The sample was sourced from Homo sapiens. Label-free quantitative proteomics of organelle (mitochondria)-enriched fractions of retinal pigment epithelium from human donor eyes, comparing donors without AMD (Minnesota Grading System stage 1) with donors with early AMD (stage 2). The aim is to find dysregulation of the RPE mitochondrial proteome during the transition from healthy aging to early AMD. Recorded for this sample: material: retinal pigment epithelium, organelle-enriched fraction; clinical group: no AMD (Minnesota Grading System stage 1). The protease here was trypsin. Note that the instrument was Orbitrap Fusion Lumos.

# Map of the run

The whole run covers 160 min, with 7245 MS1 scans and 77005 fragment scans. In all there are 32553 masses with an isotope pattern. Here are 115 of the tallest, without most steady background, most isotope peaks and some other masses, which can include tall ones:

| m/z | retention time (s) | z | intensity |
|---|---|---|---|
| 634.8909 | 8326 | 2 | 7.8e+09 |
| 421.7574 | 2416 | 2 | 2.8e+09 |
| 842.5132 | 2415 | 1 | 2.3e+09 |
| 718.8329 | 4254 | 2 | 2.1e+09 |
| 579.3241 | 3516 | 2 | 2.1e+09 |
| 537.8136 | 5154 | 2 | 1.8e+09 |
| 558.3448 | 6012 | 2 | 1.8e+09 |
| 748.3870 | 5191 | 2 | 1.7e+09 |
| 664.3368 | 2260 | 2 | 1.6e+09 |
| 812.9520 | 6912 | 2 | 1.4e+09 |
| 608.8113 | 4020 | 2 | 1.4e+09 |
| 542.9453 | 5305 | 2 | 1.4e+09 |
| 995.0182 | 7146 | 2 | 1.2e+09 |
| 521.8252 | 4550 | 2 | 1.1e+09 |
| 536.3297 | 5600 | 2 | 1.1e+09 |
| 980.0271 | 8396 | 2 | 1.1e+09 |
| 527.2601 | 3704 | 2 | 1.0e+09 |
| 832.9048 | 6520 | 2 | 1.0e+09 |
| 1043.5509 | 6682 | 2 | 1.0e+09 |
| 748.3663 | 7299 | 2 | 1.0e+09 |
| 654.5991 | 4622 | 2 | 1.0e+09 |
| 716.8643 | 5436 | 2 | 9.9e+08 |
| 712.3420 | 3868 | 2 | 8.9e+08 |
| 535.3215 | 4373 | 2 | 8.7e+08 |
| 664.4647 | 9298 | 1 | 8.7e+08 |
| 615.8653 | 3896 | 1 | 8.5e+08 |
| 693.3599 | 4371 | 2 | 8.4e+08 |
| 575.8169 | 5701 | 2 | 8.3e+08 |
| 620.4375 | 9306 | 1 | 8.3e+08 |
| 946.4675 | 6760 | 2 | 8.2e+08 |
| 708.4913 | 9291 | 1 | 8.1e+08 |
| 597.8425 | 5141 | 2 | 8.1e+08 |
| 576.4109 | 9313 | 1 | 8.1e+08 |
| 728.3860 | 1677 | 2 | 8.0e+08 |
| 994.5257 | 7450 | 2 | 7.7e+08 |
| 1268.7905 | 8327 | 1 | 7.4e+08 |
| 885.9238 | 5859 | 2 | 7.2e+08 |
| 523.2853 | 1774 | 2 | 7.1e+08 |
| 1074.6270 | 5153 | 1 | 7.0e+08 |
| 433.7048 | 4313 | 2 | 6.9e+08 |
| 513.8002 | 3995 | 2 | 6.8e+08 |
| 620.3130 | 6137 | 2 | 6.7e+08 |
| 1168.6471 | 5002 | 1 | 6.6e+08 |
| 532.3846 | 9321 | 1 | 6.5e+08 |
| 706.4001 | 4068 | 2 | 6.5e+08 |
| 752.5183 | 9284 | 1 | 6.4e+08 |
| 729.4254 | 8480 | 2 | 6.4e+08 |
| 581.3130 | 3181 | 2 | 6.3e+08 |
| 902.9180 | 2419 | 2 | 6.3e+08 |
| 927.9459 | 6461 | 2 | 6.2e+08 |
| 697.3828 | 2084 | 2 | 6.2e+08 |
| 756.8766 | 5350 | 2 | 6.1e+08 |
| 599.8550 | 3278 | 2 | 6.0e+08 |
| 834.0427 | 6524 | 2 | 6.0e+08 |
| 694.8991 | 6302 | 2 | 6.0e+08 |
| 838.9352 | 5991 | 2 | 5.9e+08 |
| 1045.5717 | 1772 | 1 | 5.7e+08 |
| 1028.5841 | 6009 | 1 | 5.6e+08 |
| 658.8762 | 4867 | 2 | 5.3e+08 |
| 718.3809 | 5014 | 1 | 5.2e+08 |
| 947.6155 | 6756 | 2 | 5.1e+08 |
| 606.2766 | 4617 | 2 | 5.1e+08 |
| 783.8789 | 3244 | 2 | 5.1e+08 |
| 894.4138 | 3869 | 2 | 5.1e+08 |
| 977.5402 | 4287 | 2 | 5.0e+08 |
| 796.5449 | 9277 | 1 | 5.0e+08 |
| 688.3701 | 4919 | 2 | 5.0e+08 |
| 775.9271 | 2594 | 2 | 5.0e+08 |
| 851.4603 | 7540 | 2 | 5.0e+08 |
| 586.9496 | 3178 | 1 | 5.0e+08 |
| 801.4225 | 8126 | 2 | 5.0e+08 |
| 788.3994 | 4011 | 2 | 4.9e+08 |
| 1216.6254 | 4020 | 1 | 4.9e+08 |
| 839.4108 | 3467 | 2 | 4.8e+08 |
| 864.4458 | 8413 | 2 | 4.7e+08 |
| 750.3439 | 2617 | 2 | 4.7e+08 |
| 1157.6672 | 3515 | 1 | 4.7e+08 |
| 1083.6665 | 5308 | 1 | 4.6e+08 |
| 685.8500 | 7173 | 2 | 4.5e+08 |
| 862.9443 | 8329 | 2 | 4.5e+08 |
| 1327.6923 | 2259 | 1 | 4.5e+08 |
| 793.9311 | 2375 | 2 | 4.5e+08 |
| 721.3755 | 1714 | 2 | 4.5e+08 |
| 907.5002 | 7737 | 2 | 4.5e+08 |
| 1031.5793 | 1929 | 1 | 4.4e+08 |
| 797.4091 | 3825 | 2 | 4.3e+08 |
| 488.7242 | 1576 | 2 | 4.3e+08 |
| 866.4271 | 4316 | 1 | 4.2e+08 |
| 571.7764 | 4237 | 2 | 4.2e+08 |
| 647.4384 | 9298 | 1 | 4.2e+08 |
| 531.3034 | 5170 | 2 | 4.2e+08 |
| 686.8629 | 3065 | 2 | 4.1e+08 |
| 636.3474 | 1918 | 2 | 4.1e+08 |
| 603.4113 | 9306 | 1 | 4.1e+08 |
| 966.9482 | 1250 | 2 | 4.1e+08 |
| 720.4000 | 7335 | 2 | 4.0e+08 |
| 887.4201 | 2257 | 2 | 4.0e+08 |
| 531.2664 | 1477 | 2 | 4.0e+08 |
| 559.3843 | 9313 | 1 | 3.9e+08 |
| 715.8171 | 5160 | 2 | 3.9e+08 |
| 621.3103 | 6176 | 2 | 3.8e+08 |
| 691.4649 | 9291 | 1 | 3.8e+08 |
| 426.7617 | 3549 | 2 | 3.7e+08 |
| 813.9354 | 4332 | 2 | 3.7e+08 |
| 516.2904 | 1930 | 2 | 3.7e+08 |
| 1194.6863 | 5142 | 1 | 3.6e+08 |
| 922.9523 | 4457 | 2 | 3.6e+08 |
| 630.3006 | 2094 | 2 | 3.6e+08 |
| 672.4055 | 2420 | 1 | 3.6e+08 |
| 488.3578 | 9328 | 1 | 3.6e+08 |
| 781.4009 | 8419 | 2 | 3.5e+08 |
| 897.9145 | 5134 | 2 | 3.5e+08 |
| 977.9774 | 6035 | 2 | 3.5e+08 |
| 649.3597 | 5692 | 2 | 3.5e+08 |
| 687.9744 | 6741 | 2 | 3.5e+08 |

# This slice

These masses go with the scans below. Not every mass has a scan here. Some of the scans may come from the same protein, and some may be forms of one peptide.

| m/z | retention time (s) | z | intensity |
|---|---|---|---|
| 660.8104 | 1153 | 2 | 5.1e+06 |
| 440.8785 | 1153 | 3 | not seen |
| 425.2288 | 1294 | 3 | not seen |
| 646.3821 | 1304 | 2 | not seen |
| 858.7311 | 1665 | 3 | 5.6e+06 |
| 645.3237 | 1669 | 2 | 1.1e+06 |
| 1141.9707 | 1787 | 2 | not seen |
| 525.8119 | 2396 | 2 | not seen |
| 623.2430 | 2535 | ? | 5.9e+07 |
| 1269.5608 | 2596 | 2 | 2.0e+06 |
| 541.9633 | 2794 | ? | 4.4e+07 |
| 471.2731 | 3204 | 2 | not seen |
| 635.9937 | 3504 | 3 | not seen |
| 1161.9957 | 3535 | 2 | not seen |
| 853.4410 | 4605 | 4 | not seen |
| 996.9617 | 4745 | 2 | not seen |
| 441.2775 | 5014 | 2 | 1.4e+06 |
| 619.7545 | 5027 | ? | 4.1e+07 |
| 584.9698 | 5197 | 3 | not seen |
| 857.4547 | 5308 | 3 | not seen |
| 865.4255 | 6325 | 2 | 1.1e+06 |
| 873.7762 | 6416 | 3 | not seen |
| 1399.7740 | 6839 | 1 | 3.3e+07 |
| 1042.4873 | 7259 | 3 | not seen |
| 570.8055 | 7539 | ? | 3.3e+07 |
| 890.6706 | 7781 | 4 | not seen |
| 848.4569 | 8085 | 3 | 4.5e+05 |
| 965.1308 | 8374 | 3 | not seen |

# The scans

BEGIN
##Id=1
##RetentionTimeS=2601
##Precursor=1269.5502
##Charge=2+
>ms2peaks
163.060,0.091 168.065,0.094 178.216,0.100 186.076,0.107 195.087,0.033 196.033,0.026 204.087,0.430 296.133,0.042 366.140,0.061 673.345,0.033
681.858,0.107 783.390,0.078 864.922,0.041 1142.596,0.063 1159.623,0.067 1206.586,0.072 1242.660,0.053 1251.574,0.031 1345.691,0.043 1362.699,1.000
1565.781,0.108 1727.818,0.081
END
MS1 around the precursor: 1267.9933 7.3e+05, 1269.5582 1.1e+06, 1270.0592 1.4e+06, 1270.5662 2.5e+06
Annotated peaks:
1362.699  Y1
204.087  HexNAc
1565.781  Y2
186.076  HexNAc-H2O
681.858  Y1^2
168.065  HexNAc-2H2O
1727.818  Y3
783.390  Y2^2
1159.623  Y0
366.140  HexHexNAc
296.133  b(3)
195.087  b(2)
Candidates:
1) GHTLTLN[+1378.4757]FTR (confidence 90%)
Source protein: Lysosome-associated membrane glycoprotein 1 (LAMP1, P11279)

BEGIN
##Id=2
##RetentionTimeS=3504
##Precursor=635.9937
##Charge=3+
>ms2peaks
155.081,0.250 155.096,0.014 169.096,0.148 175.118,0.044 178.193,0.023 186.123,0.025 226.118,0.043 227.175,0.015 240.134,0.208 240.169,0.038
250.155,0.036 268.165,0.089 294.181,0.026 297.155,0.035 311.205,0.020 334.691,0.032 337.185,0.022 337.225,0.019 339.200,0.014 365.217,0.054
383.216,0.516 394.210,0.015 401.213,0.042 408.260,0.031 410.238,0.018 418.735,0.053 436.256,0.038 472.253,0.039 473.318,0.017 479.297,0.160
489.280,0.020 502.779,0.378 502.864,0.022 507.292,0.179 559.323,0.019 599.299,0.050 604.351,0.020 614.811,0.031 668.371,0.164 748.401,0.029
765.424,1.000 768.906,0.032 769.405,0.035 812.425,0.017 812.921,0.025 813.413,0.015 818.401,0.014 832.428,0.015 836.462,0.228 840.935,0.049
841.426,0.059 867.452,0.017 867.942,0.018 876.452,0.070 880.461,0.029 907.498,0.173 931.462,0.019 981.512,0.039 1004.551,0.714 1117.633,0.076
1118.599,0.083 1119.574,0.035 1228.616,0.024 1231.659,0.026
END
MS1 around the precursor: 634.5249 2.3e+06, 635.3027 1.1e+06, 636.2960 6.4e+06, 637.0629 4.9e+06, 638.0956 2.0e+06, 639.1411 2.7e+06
Annotated peaks:
155.081  b(2)
876.452  y(16)^2
840.935  y(15)^2
175.118  y(1)
226.118  b(3)
981.512  y(8)
769.405  y(13)^2 M+1
768.906  y(13)^2
880.461  y(7)
1231.659  y(10)
186.123  y(3)-H2O^2
812.921  y(14)^2 M+1
867.942  y(16)-NH3^2
812.425  y(14)^2
867.452  y(16)-H2O^2
832.428  y(15)-NH3^2
Candidates:
1) GPAGSPAHLHTGTFWLTR (confidence 90%)
Source protein: Lipase maturation factor 1 (LMF1, Q96S06)

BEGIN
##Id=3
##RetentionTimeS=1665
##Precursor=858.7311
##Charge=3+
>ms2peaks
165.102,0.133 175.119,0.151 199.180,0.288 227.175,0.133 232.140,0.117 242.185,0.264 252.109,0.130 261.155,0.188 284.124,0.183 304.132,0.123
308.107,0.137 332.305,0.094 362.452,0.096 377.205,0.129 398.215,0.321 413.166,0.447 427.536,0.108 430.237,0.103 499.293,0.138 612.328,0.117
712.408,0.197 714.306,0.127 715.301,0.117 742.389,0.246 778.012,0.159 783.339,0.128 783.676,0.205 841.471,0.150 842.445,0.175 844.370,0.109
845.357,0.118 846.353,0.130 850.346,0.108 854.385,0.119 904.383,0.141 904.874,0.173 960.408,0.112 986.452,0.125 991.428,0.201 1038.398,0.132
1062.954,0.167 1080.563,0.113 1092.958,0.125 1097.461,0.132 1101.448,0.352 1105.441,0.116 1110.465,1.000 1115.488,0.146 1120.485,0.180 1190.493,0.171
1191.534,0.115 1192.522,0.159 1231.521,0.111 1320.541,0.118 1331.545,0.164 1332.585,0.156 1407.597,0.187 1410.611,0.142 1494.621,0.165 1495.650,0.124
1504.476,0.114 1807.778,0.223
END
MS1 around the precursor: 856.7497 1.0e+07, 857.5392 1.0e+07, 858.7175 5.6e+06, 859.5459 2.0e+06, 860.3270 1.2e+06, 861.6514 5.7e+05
Annotated peaks:
1110.465  y(19)^2
413.166  internal PGEE
1101.448  y(19)-H2O^2
398.215  y(3)
199.180  a(2)
742.389  y(6)
1807.778  y(15)
783.676  y(20)^3 M+1
261.155  y(2)
284.124  internal PGE
1494.621  y(12)
1331.545  y(11)
1115.488  y(9)
904.383  y(15)^2
227.175  b(2)
783.339  y(20)^3
986.452  y(8)
1080.563  b(10)
960.408  y(16)-NH3^2
Candidates:
1) LLKPGEEPSEYTDEEDTKDHNK (confidence 90%)
Source protein: Membrane-associated progesterone receptor component 2 (PGRMC2, O15173)

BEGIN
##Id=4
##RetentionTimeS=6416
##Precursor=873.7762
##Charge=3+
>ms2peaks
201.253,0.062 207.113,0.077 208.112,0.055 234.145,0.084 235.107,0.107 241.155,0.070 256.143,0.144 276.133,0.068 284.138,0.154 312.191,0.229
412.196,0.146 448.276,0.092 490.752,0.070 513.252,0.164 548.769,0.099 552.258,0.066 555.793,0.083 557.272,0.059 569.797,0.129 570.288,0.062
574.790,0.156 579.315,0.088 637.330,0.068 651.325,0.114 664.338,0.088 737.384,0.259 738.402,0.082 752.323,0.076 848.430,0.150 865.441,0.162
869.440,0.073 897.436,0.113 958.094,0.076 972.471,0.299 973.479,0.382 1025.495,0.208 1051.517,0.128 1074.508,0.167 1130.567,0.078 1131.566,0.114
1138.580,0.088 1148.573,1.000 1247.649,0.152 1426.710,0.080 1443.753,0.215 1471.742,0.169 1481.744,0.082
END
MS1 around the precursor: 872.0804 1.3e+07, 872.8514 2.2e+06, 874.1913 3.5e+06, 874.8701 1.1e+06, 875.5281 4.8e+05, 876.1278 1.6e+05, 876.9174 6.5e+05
Annotated peaks:
1148.573  y(10)
737.384  y(7)
1443.753  a(12)
1025.495  b(8)
1471.742  b(12)
513.252  b(8)^2
865.441  y(8)
574.790  y(10)^2
284.138  internal PW
1247.649  y(11)
412.196  internal PWQ
256.143  internal PW-CO
569.797  b(9)^2
1051.517  y(9)
651.325  b(10)^2
897.436  b(7)
235.107  internal SF
448.276  y(4)
579.315  y(5)
1138.580  b(9)
234.145  y(2)
1481.744  y(13)
1130.567  y(10)-H2O
207.113  internal SF-CO
869.440  a(7)
276.133  internal FQ
Candidates:
1) RKAFC[+57.0215]SFQIYAVPWQGTMTLSK (confidence 99%)
Source protein: Cystatin-C (CST3, P01034)

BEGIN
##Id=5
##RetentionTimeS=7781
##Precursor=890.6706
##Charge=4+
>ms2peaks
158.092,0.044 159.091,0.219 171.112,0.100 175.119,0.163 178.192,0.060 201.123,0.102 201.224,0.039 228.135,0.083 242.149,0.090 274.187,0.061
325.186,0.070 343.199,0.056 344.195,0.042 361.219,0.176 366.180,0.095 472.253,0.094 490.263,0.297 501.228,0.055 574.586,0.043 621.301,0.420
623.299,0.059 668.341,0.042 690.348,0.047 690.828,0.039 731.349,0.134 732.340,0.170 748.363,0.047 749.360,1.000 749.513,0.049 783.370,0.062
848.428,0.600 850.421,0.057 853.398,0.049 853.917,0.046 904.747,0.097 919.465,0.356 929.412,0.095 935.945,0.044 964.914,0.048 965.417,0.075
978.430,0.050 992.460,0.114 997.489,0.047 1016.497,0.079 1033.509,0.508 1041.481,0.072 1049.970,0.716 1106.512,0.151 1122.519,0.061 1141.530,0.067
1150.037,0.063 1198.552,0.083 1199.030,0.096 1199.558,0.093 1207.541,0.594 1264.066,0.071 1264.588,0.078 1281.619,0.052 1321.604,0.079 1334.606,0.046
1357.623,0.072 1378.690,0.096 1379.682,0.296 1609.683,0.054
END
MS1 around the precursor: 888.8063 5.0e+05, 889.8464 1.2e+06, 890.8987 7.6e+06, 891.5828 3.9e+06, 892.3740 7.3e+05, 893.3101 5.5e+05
Annotated peaks:
749.360  y(6)
1049.970  b(18)^2
848.428  y(7)
1207.541  b(21)^2
1033.509  y(9)
621.301  y(5)
919.465  y(8)
490.263  b(5)
361.219  y(3)
175.119  y(1)
1106.512  b(19)^2
731.349  y(6)-H2O
992.460  b(17)^2
201.123  internal LS
171.112  b(2)
904.747  b(24)^3
1199.030  b(21)-NH3^2
366.180  y(6)-H2O^2
472.253  b(5)-H2O
242.149  b(3)
228.135  internal LN
325.186  b(4)-H2O
1150.037  b(20)^2
274.187  y(2)
343.199  b(4)
158.092  y(1)-NH3
344.195  y(3)-NH3
Candidates:
1) GLATFC[+57.0215]LDKDALRDEYDDLSDLNAVQMESVR (confidence 98%)
Source protein: Membrane-associated progesterone receptor component 2 (PGRMC2, O15173)

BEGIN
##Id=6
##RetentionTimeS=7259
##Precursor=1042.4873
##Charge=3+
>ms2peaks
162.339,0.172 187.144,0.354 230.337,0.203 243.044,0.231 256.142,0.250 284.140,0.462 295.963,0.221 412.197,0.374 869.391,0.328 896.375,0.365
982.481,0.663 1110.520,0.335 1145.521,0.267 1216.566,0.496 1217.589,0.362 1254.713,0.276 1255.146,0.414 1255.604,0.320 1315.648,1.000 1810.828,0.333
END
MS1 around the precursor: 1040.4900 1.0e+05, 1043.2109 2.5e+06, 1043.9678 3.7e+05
Annotated peaks:
1315.648  b(11)
982.481  b(8)
1216.566  b(10)
284.140  internal PW
412.197  internal PWQ
896.375  y(8)
1110.520  y(10)
1810.828  y(16)
869.391  b(7)
256.142  internal PW-CO
Candidates:
1) KAFC[+57.0215]SFQIYAVPWQGTMTLSKSTC[+57.0215]QDA (confidence 60%)
2) another sequence or form (confidence 40%)
Source protein: Cystatin-C (CST3, P01034), if the peptide is right

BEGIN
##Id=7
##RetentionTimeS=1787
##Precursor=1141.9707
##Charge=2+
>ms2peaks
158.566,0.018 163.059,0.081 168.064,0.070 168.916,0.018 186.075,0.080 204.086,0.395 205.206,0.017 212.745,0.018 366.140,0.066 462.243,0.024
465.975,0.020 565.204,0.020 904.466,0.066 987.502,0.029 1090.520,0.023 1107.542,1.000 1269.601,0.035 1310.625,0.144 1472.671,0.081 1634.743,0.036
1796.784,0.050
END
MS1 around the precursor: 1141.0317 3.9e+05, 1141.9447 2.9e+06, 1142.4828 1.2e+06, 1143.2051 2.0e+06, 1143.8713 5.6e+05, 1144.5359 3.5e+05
Annotated peaks: none
Candidates: not identified

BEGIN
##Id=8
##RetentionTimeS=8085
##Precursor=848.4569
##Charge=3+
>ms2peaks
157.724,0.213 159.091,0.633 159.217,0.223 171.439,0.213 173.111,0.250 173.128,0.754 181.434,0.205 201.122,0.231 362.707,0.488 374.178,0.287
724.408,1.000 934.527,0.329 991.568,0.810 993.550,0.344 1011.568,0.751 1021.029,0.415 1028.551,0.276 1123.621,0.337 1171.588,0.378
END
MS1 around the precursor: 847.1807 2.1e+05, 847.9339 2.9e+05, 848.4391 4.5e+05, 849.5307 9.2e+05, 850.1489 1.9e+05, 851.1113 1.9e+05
Annotated peaks:
724.408  y(7)
991.568  y(10)
159.091  imm(W)
362.707  y(7)^2
993.550  y(18)^2
374.178  b(3)
Candidates:
1) MELLAHLLGEKWMGPIPPAVNAR (confidence 60%)
2) another sequence or form (confidence 40%)
Source protein: Glutathione S-transferase kappa 1 (GSTK1, Q9Y2Q3), if the peptide is right

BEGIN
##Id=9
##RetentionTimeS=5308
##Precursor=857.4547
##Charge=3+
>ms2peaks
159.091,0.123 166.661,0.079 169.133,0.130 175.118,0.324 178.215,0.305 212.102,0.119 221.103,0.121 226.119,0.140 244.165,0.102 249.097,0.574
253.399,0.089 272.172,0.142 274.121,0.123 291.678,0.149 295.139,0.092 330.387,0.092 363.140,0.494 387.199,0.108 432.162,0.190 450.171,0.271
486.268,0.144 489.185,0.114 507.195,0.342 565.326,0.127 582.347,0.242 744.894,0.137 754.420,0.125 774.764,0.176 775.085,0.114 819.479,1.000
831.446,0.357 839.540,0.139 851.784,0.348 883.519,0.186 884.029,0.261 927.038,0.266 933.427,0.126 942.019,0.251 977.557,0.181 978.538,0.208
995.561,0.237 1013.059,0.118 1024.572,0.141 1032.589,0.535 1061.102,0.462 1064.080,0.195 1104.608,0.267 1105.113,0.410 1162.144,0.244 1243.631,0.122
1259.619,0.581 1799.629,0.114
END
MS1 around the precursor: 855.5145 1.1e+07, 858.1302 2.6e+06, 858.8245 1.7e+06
Annotated peaks:
819.479  y(16)^2
249.097  b(2)
1032.589  y(20)^2
363.140  b(3)
1061.102  y(21)^2
1105.113  y(22)^2 M+1
851.784  p-NH3^3
507.195  b(5)
175.118  y(1)
450.171  b(4)
1104.608  y(22)^2
927.038  y(18)^2
582.347  y(5)
995.561  y(10)
978.538  y(10)-NH3
432.162  b(4)-H2O
883.519  y(17)^2
977.557  y(10)-H2O
774.764  y(23)^3
291.678  y(5)^2
565.326  y(5)-NH3
933.427  b(9)
754.420  y(7)
221.103  a(2)
212.102  internal PN
489.185  b(5)-H2O
Candidates:
1) [-17.0265]-QHNSGPNSKPVVSFIAGLTAPPGRR (confidence 90%)
Source protein: Succinate--CoA ligase [ADP/GDP-forming] subunit alpha, mitochondrial (SUCLG1, P53597)

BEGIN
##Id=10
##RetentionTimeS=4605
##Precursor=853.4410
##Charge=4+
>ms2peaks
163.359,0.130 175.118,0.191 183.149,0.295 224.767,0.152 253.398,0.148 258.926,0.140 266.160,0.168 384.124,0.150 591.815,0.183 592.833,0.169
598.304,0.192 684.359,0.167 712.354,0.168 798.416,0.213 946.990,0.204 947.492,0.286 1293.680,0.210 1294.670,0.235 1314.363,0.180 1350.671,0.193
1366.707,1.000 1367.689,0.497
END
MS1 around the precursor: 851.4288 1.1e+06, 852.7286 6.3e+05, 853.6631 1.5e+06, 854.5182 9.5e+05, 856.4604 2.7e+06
Annotated peaks:
1366.707  y(14)
947.492  y(20)^2 M+1
798.416  y(8)
946.990  y(20)^2
1350.671  b(16)
598.304  y(6)
175.118  y(1)
591.815  y(12)^2
Candidates:
1) ASLPPKPGTMAAGGGGPAPLSSAAPSPLSSSLGTAGHR (confidence 60%)
2) another sequence or form (confidence 40%)
Source protein: SH3 domain-containing kinase-binding protein 1 (SH3KBP1, Q96B97), if the peptide is right

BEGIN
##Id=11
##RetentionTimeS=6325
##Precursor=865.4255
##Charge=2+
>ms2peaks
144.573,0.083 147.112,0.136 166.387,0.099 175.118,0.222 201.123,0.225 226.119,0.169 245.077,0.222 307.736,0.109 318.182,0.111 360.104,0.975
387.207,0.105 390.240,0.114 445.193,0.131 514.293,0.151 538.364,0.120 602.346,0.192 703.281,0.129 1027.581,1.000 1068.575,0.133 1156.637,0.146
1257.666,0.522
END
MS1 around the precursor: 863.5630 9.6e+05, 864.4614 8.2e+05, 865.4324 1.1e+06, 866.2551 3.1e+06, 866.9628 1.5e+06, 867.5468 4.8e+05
Annotated peaks:
1027.581  y(10)
360.104  b(3)
1257.666  y(12)
201.123  internal SI
245.077  b(2)
602.346  y(6)
226.119  internal PQ
514.293  y(10)^2
1156.637  y(11)
147.112  y(1)
703.281  b(6)
Candidates:
1) N[+0.9840]EDITEPQSILAAAEK (confidence 90%)
Source protein: Glutathione S-transferase kappa 1 (GSTK1, Q9Y2Q3)

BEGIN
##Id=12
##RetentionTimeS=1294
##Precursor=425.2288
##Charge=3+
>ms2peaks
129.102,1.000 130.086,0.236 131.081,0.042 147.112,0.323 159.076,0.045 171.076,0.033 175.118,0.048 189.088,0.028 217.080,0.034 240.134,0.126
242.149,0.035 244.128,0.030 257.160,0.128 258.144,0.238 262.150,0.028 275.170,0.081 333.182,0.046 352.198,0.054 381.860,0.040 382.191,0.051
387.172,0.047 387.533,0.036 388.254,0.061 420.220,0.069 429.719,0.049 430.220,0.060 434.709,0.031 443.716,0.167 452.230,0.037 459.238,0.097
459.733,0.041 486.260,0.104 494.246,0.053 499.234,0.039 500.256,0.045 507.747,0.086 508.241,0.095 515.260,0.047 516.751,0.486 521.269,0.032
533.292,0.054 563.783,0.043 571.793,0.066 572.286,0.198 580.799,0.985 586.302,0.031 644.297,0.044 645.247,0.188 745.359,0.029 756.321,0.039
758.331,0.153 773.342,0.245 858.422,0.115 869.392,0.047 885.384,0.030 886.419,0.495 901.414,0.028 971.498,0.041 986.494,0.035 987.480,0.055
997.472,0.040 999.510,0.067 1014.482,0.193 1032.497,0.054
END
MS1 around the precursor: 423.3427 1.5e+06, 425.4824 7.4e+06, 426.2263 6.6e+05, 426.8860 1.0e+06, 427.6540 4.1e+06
Annotated peaks:
129.102  y(1)-H2O
580.799  y(9)^2
886.419  b(7)
516.751  y(8)^2
147.112  y(1)
258.144  y(2)-NH3
130.086  y(1)-NH3
572.286  y(9)-NH3^2
1014.482  y(8)-H2O
443.716  b(7)^2
257.160  b(4)^2
459.238  y(7)^2
508.241  y(8)-NH3^2
507.747  y(8)-H2O^2
275.170  y(2)
999.510  b(8)
571.793  y(9)-H2O^2
388.254  y(3)
1032.497  y(8)
869.392  b(7)-NH3
500.256  b(8)^2
387.533  y(9)^3
242.149  internal IQ
434.709  b(7)-H2O^2
244.128  internal KD
Candidates:
1) IKDRDEEIQK (confidence 99%)
Source protein: Golgin subfamily A member 5 (GOLGA5, Q8TBA6)

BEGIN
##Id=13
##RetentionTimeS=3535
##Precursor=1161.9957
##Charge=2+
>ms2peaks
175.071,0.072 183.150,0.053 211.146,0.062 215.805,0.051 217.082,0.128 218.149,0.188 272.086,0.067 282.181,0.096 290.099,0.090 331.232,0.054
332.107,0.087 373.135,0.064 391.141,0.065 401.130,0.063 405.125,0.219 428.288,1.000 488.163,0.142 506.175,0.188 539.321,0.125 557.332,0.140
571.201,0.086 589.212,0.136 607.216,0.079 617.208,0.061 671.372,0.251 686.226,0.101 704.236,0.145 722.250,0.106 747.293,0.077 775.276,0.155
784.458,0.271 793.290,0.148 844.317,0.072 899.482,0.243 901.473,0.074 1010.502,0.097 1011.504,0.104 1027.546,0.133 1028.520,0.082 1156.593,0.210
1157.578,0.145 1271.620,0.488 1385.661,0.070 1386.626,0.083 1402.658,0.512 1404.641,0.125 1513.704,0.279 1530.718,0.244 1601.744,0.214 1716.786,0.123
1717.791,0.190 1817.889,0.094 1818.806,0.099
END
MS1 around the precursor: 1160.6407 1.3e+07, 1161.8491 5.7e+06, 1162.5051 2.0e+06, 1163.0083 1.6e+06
Annotated peaks:
428.288  y(4)
1402.658  y(12)
1271.620  y(11)
1513.704  y(13)-NH3
784.458  y(7)
671.372  y(6)
1530.718  y(13)
899.482  y(8)
405.125  b(4)
1601.744  y(14)
1156.593  y(10)
1717.791  y(15) M+1
218.149  y(2)
506.175  b(5)
775.276  b(8)-H2O
793.290  b(8)
704.236  b(7)-H2O
488.163  b(5)-H2O
557.332  y(5)
589.212  b(6)-H2O
1027.546  y(9)
217.082  internal DT
539.321  y(5)-H2O
1716.786  y(15)
722.250  b(7)
1011.504  y(9)-NH3 M+1
1010.502  y(9)-NH3
282.181  internal PLA
290.099  b(3)
607.216  b(6)
175.071  b(2)
272.086  b(3)-H2O
373.135  internal DEQ
211.146  internal PL
331.232  y(3)
183.150  internal PL-CO
Candidates:
1) SSDDTTDAQMDEQDLNEPLAK (confidence 99%)
Source protein: Sarcolemmal membrane-associated protein (SLMAP, Q14BN4)

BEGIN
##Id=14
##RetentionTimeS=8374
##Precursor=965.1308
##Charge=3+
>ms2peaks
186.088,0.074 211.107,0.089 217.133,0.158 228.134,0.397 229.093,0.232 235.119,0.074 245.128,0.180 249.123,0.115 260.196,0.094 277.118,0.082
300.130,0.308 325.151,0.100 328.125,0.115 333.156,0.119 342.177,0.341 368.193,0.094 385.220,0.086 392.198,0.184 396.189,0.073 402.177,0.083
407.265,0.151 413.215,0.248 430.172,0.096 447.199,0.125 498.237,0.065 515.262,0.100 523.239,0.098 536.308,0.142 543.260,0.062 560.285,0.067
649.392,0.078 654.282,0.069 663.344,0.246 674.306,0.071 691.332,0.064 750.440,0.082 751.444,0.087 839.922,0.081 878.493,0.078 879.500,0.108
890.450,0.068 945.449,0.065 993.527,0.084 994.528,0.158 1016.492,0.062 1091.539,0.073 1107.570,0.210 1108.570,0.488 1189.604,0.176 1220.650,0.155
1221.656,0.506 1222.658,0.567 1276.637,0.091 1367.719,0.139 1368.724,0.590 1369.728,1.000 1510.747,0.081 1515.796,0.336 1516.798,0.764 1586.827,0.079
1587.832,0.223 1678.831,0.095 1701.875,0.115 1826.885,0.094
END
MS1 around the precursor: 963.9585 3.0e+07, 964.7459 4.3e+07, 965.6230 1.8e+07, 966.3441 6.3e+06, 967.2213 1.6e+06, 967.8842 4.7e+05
Annotated peaks:
663.344  y(5)
1189.604  y(10)
249.123  a(2)
1678.831  y(15)
1276.637  y(11)
211.107  y(3)-NH3^2
277.118  b(2)
839.922  y(15)^2
1510.747  y(13)
890.450  y(16)^2
Candidates:
1) FEPFFMMIATPAPHSPWTAAPQYQK (confidence 90%)
Source protein: N-acetylglucosamine-6-sulfatase (GNS, P15586)

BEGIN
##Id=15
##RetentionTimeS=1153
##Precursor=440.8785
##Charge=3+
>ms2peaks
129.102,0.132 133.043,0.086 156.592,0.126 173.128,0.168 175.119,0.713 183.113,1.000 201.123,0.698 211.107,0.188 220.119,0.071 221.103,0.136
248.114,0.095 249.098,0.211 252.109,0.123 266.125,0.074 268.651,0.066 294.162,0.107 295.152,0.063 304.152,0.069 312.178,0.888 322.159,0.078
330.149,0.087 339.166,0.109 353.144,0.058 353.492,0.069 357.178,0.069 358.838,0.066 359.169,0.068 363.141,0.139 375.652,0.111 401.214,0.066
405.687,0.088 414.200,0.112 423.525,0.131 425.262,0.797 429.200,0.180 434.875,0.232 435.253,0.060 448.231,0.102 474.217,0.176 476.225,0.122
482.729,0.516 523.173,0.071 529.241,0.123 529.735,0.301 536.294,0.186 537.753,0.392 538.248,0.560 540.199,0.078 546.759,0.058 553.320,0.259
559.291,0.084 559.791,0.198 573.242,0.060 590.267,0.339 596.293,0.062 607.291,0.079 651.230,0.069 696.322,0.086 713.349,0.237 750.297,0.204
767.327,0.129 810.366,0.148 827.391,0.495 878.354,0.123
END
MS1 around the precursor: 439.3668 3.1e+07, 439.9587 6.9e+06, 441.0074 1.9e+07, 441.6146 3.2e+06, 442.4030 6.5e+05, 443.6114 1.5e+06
Annotated peaks:
312.178  y(2)
425.262  y(3)
175.119  y(1)
201.123  a(2)
538.248  y(8)-NH3^2
482.729  y(7)^2
827.391  y(6)
590.267  b(5)-H2O
553.320  y(4)
713.349  y(5)
434.875  p-H2O^3
750.297  b(6)-H2O
211.107  b(2)-H2O
536.294  y(4)-NH3
474.217  y(7)-NH3^2
810.366  y(6)-NH3
156.592  y(2)^2
878.354  b(7)-H2O
252.109  internal HN
476.225  b(4)-H2O
414.200  y(6)^2
375.652  b(6)-H2O^2
339.166  b(3)-H2O
405.687  y(6)-NH3^2
133.043  imm(C(cam))
696.322  y(5)-NH3
540.199  internal QHNC[+57.0215]
266.125  internal QH
357.178  b(3)
268.651  y(4)-NH3^2
295.152  y(2)-NH3
596.293  y(9)^2
546.759  y(8)^2
Candidates:
1) EVQHNC[+57.0215]QLHR (confidence 99%)
Source protein: PTB domain-containing engulfment adapter protein 1 (GULP1, Q9UBP9)

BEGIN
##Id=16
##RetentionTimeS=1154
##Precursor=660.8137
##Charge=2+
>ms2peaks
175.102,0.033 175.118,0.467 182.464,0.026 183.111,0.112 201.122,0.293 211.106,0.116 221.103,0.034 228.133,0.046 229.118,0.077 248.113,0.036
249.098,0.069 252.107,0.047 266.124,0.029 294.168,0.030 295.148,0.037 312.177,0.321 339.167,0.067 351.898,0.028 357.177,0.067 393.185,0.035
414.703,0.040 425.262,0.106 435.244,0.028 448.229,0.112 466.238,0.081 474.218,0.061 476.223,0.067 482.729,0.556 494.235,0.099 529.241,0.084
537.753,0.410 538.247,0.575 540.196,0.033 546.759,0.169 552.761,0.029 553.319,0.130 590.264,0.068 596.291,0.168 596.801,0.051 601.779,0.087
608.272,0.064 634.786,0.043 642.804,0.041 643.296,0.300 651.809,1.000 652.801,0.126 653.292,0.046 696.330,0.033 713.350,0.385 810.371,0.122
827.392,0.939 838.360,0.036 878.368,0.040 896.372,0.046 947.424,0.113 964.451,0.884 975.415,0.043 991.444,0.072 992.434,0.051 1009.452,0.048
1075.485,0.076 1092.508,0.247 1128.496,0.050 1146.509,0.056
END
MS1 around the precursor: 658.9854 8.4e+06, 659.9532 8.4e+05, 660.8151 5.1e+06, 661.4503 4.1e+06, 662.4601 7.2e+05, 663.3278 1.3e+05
Same neutral mass as scan 15, at another charge and at about the same time. Shared peaks include scan 15's y(2), y(3), y(4), y(5), y(6), y(7)^2, y(8)^2 and y(9)^2.
Annotated peaks:
651.809  p-H2O^2
827.392  y(6)
964.451  y(7)
538.247  y(8)-NH3^2
482.729  y(7)^2
175.118  y(1)
713.350  y(5)
312.177  y(2)
201.122  a(2)
1092.508  y(8)
546.759  y(8)^2
596.291  y(9)^2
553.319  y(4)
810.371  y(6)-NH3
211.106  b(2)-H2O
947.424  y(7)-NH3
425.262  y(3)
494.235  b(4)
466.238  a(4)
229.118  b(2)
1075.485  y(8)-NH3
991.444  b(8)-H2O
590.264  b(5)-H2O
339.167  b(3)-H2O
357.177  b(3)
476.223  b(4)-H2O
608.272  b(5)
474.218  y(7)-NH3^2
1146.509  b(9)
1128.496  b(9)-H2O
1009.452  b(8)
252.107  internal HN
228.133  internal VQ
896.372  b(7)
295.148  y(2)-NH3
540.196  internal QHNC[+57.0215]
696.330  y(5)-NH3
294.168  y(2)-H2O
266.124  internal QH
Candidates:
1) EVQHNC[+57.0215]QLHR (confidence 99%)
Source protein: PTB domain-containing engulfment adapter protein 1 (GULP1, Q9UBP9)

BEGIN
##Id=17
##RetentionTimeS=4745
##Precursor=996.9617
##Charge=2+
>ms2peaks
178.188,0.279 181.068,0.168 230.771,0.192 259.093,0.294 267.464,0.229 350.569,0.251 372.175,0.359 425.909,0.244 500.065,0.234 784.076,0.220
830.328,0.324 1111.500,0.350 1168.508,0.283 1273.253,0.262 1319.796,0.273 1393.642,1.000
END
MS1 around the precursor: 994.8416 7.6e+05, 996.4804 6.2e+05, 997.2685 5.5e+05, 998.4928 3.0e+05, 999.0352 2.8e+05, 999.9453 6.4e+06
Annotated peaks:
1393.642  y(13)
372.175  b(3)
1111.500  y(10)
830.328  y(7)
259.093  b(2)
1168.508  y(11)
Candidates:
1) EELVEPQGPAISDFSC[+57.0215]SK (confidence 90%)
Source protein: Very large A-kinase anchor protein (CRYBG3, Q68DQ2)

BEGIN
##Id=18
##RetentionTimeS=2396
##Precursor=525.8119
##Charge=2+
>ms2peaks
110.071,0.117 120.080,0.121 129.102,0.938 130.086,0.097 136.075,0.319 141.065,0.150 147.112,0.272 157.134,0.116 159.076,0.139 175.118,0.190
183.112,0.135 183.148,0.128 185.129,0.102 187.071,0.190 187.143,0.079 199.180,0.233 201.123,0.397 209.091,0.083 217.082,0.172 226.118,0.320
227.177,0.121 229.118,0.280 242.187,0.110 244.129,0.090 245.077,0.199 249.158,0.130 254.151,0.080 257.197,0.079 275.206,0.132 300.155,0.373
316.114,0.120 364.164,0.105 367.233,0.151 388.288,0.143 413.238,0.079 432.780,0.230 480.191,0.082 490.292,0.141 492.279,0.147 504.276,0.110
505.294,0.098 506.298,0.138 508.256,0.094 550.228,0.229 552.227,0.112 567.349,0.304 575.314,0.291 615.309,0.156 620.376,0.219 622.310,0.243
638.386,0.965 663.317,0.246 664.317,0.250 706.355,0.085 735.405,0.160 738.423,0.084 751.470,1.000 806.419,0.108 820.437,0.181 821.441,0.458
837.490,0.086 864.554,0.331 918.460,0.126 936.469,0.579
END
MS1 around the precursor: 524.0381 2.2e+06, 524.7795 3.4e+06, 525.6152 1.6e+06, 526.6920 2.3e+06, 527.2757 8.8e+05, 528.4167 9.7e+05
Annotated peaks: none
Candidates: not identified

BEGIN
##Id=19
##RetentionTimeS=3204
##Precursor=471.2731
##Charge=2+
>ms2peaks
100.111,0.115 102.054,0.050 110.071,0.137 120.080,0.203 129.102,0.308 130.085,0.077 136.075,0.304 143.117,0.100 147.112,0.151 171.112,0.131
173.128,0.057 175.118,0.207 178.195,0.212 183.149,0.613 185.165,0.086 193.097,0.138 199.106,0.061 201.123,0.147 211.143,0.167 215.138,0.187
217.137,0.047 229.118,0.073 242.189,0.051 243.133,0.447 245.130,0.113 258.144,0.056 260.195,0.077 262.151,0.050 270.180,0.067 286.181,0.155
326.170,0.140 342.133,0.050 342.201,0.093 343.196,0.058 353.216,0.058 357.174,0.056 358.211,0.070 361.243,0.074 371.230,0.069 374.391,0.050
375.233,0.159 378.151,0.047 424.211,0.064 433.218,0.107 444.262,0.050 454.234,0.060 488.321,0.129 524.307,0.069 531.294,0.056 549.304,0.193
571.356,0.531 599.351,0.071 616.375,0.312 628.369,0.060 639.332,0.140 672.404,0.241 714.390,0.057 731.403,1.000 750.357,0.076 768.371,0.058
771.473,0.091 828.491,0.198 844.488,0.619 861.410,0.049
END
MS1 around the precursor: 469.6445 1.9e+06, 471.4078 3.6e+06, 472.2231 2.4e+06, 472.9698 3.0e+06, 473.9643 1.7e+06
Annotated peaks:
731.403  y(6)
844.488  y(7)
183.149  a(2)
616.375  y(5)
175.118  y(1)
549.304  b(5)-H2O
211.143  b(2)
375.233  y(3)
326.170  b(3)
488.321  y(4)
599.351  y(5)-NH3
358.211  y(3)-NH3
454.234  b(4)
357.174  internal LDQ
262.151  y(2)
Candidates:
1) PLDQLISR (confidence 99%)
Source protein: Cytochrome c oxidase assembly factor 4 homolog, mitochondrial (COA4, Q9NYJ1)

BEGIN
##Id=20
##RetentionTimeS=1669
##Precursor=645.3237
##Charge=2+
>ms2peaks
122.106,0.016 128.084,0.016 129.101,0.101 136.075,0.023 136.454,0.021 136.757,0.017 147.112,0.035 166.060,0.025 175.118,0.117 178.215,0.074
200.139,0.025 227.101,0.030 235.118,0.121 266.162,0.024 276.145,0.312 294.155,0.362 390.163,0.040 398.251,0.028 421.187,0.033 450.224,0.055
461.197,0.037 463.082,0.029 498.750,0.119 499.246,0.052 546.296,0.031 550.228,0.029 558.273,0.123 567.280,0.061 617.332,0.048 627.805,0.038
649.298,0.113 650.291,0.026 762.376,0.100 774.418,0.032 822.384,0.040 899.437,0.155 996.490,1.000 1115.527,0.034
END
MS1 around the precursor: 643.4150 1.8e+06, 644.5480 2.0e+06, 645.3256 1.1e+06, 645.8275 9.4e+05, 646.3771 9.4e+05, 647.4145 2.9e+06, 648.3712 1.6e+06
Annotated peaks:
996.490  y(8)
294.155  b(3)
276.145  b(3)-H2O
899.437  y(7)
558.273  b(10)^2
235.118  internal HP
498.750  y(8)^2
175.118  y(1)
649.298  y(5)
129.101  a(2)
762.376  y(6)
567.280  y(9)^2
450.224  y(7)^2
1115.527  b(10)
421.187  y(3)
550.228  y(4)
266.162  a(3)
Candidates:
1) GVHPHIVEMDR (confidence 99%)
Source protein: Nebulette (NEBL, O76041)

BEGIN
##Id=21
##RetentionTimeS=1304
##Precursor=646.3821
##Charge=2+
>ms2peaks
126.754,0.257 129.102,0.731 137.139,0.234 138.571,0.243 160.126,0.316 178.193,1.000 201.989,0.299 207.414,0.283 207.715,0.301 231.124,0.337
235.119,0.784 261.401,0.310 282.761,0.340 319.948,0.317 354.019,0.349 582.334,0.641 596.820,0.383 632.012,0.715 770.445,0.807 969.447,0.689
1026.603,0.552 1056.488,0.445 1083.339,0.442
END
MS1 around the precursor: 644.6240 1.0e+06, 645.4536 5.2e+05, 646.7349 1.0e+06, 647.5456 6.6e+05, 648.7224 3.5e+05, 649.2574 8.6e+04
Annotated peaks:
770.445  y(7)
582.334  y(10)^2
1026.603  y(9)
Candidates:
1) KHQKPVLTGQR (confidence 90%)
Source protein: eIF5-mimic protein 1 (BZW2, Q9Y6E2)

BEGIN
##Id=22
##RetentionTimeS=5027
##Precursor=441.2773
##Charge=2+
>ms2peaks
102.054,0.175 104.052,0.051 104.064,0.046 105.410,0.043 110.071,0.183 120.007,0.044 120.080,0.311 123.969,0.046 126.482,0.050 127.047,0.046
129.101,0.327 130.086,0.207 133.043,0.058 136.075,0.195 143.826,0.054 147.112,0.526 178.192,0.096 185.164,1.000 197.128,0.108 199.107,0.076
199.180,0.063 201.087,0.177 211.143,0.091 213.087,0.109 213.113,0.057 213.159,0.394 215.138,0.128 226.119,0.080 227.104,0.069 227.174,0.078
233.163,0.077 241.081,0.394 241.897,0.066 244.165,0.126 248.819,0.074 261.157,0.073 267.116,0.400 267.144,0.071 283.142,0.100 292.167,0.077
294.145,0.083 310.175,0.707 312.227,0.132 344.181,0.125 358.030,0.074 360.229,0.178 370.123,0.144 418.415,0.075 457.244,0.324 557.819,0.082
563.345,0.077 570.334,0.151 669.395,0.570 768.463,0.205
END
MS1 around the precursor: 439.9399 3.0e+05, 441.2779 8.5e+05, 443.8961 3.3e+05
Annotated peaks:
185.164  a(2)
310.175  y(2)
669.395  y(5)
147.112  y(1)
213.159  b(2)
129.101  y(1)-H2O
457.244  y(3)
120.080  imm(F)
130.086  y(1)-NH3
768.463  y(6)
136.075  imm(Y)
360.229  internal VLF
312.227  b(3)
292.167  y(2)-H2O
233.163  internal LF-CO
261.157  internal LF
Candidates:
1) IVVLFYK (confidence 99%)
Source protein: eIF5-mimic protein 1 (BZW2, Q9Y6E2) (or a close relative)

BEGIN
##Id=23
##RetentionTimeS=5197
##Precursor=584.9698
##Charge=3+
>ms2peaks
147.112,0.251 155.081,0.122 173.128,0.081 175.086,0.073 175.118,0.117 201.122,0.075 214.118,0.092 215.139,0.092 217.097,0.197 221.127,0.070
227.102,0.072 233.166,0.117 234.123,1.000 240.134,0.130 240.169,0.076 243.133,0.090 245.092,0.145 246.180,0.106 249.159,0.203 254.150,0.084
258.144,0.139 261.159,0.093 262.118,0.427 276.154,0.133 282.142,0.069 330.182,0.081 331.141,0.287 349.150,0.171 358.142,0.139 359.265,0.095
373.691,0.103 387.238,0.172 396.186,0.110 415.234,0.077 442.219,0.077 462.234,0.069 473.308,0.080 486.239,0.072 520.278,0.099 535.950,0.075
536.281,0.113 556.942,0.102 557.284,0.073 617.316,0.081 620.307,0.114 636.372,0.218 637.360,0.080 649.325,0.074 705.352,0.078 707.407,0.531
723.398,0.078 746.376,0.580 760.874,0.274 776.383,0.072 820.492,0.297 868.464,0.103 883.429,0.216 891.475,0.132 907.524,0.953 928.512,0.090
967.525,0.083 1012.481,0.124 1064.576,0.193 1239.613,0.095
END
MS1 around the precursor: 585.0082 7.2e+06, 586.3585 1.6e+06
Annotated peaks:
746.376  y(6)
147.112  y(1)
883.429  y(7)
387.238  a(4)
358.142  internal PEM
258.144  y(2)-H2O
276.154  y(2)
1012.481  y(8)
233.166  a(2)
620.307  y(10)^2
536.281  y(14)^3 M+1
373.691  y(6)^2
520.278  y(4)
1239.613  y(10)
261.159  b(2)
254.150  internal T[-18.0106]AV
617.316  b(11)^2
705.352  y(12)^2
415.234  b(4)
442.219  y(7)^2
535.950  y(14)^3
649.325  y(5)
Candidates:
1) FLT[-18.0106]AVNLEHPEMLEK (confidence 90%)
Source protein: Glutathione S-transferase kappa 1 (GSTK1, Q9Y2Q3)

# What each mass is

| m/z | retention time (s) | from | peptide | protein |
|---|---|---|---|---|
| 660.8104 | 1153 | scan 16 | EVQHNC[+57.0215]QLHR | GULP1 |
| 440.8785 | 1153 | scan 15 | EVQHNC[+57.0215]QLHR | GULP1 |
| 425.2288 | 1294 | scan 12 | IKDRDEEIQK | GOLGA5 |
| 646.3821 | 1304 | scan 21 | KHQKPVLTGQR | BZW2 |
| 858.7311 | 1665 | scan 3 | LLKPGEEPSEYTDEEDTKDHNK | PGRMC2 |
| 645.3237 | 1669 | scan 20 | GVHPHIVEMDR | NEBL |
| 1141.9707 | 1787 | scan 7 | unknown | - |
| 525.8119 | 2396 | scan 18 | unknown | - |
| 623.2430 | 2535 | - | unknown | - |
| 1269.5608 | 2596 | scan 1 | GHTLTLN[+1378.4757]FTR | LAMP1 |
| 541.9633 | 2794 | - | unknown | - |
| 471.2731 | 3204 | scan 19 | PLDQLISR | COA4 |
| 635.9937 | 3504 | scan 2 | GPAGSPAHLHTGTFWLTR | LMF1 |
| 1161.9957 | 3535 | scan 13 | SSDDTTDAQMDEQDLNEPLAK | SLMAP |
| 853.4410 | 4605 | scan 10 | ASLPPKPGTMAAGGGGPAPLSSAAPSPLSSSLGTAGHR (uncertain) | SH3KBP1, if the peptide is right |
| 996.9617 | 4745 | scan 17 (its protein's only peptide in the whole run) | EELVEPQGPAISDFSC[+57.0215]SK | CRYBG3 (rests on one peptide) |
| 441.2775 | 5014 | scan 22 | IVVLFYK | BZW2 (or a close relative) |
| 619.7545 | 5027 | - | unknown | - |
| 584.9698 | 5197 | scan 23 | FLT[-18.0106]AVNLEHPEMLEK | GSTK1 |
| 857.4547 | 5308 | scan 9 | [-17.0265]-QHNSGPNSKPVVSFIAGLTAPPGRR | SUCLG1 |
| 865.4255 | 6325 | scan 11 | N[+0.9840]EDITEPQSILAAAEK | GSTK1 |
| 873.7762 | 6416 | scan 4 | RKAFC[+57.0215]SFQIYAVPWQGTMTLSK | CST3 |
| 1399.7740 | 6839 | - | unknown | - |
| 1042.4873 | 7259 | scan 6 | KAFC[+57.0215]SFQIYAVPWQGTMTLSKSTC[+57.0215]QDA (uncertain) | CST3, if the peptide is right |
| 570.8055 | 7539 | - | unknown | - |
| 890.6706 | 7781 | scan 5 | GLATFC[+57.0215]LDKDALRDEYDDLSDLNAVQMESVR | PGRMC2 |
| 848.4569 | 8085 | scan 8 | MELLAHLLGEKWMGPIPPAVNAR (uncertain) | GSTK1, if the peptide is right |
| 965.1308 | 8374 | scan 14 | FEPFFMMIATPAPHSPWTAAPQYQK | GNS |

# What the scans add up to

- Scans 3 and 5: 2 peptides of Membrane-associated progesterone receptor component 2 (PGRMC2, O15173). These scans cover residues 154-184 and 200-221 of its 223 residues.
- Scans 11 and 23: 2 peptides of Glutathione S-transferase kappa 1 (GSTK1, Q9Y2Q3). These scans cover residues 102-116 and 129-144 of its 226 residues. Scan 8 may belong here too.
- Scans 21 and 22: 2 peptides of eIF5-mimic protein 1 (BZW2, Q9Y6E2). These scans cover residues 3-13 and 363-369 of its 419 residues. 1 of the peptides could also come from a close relative.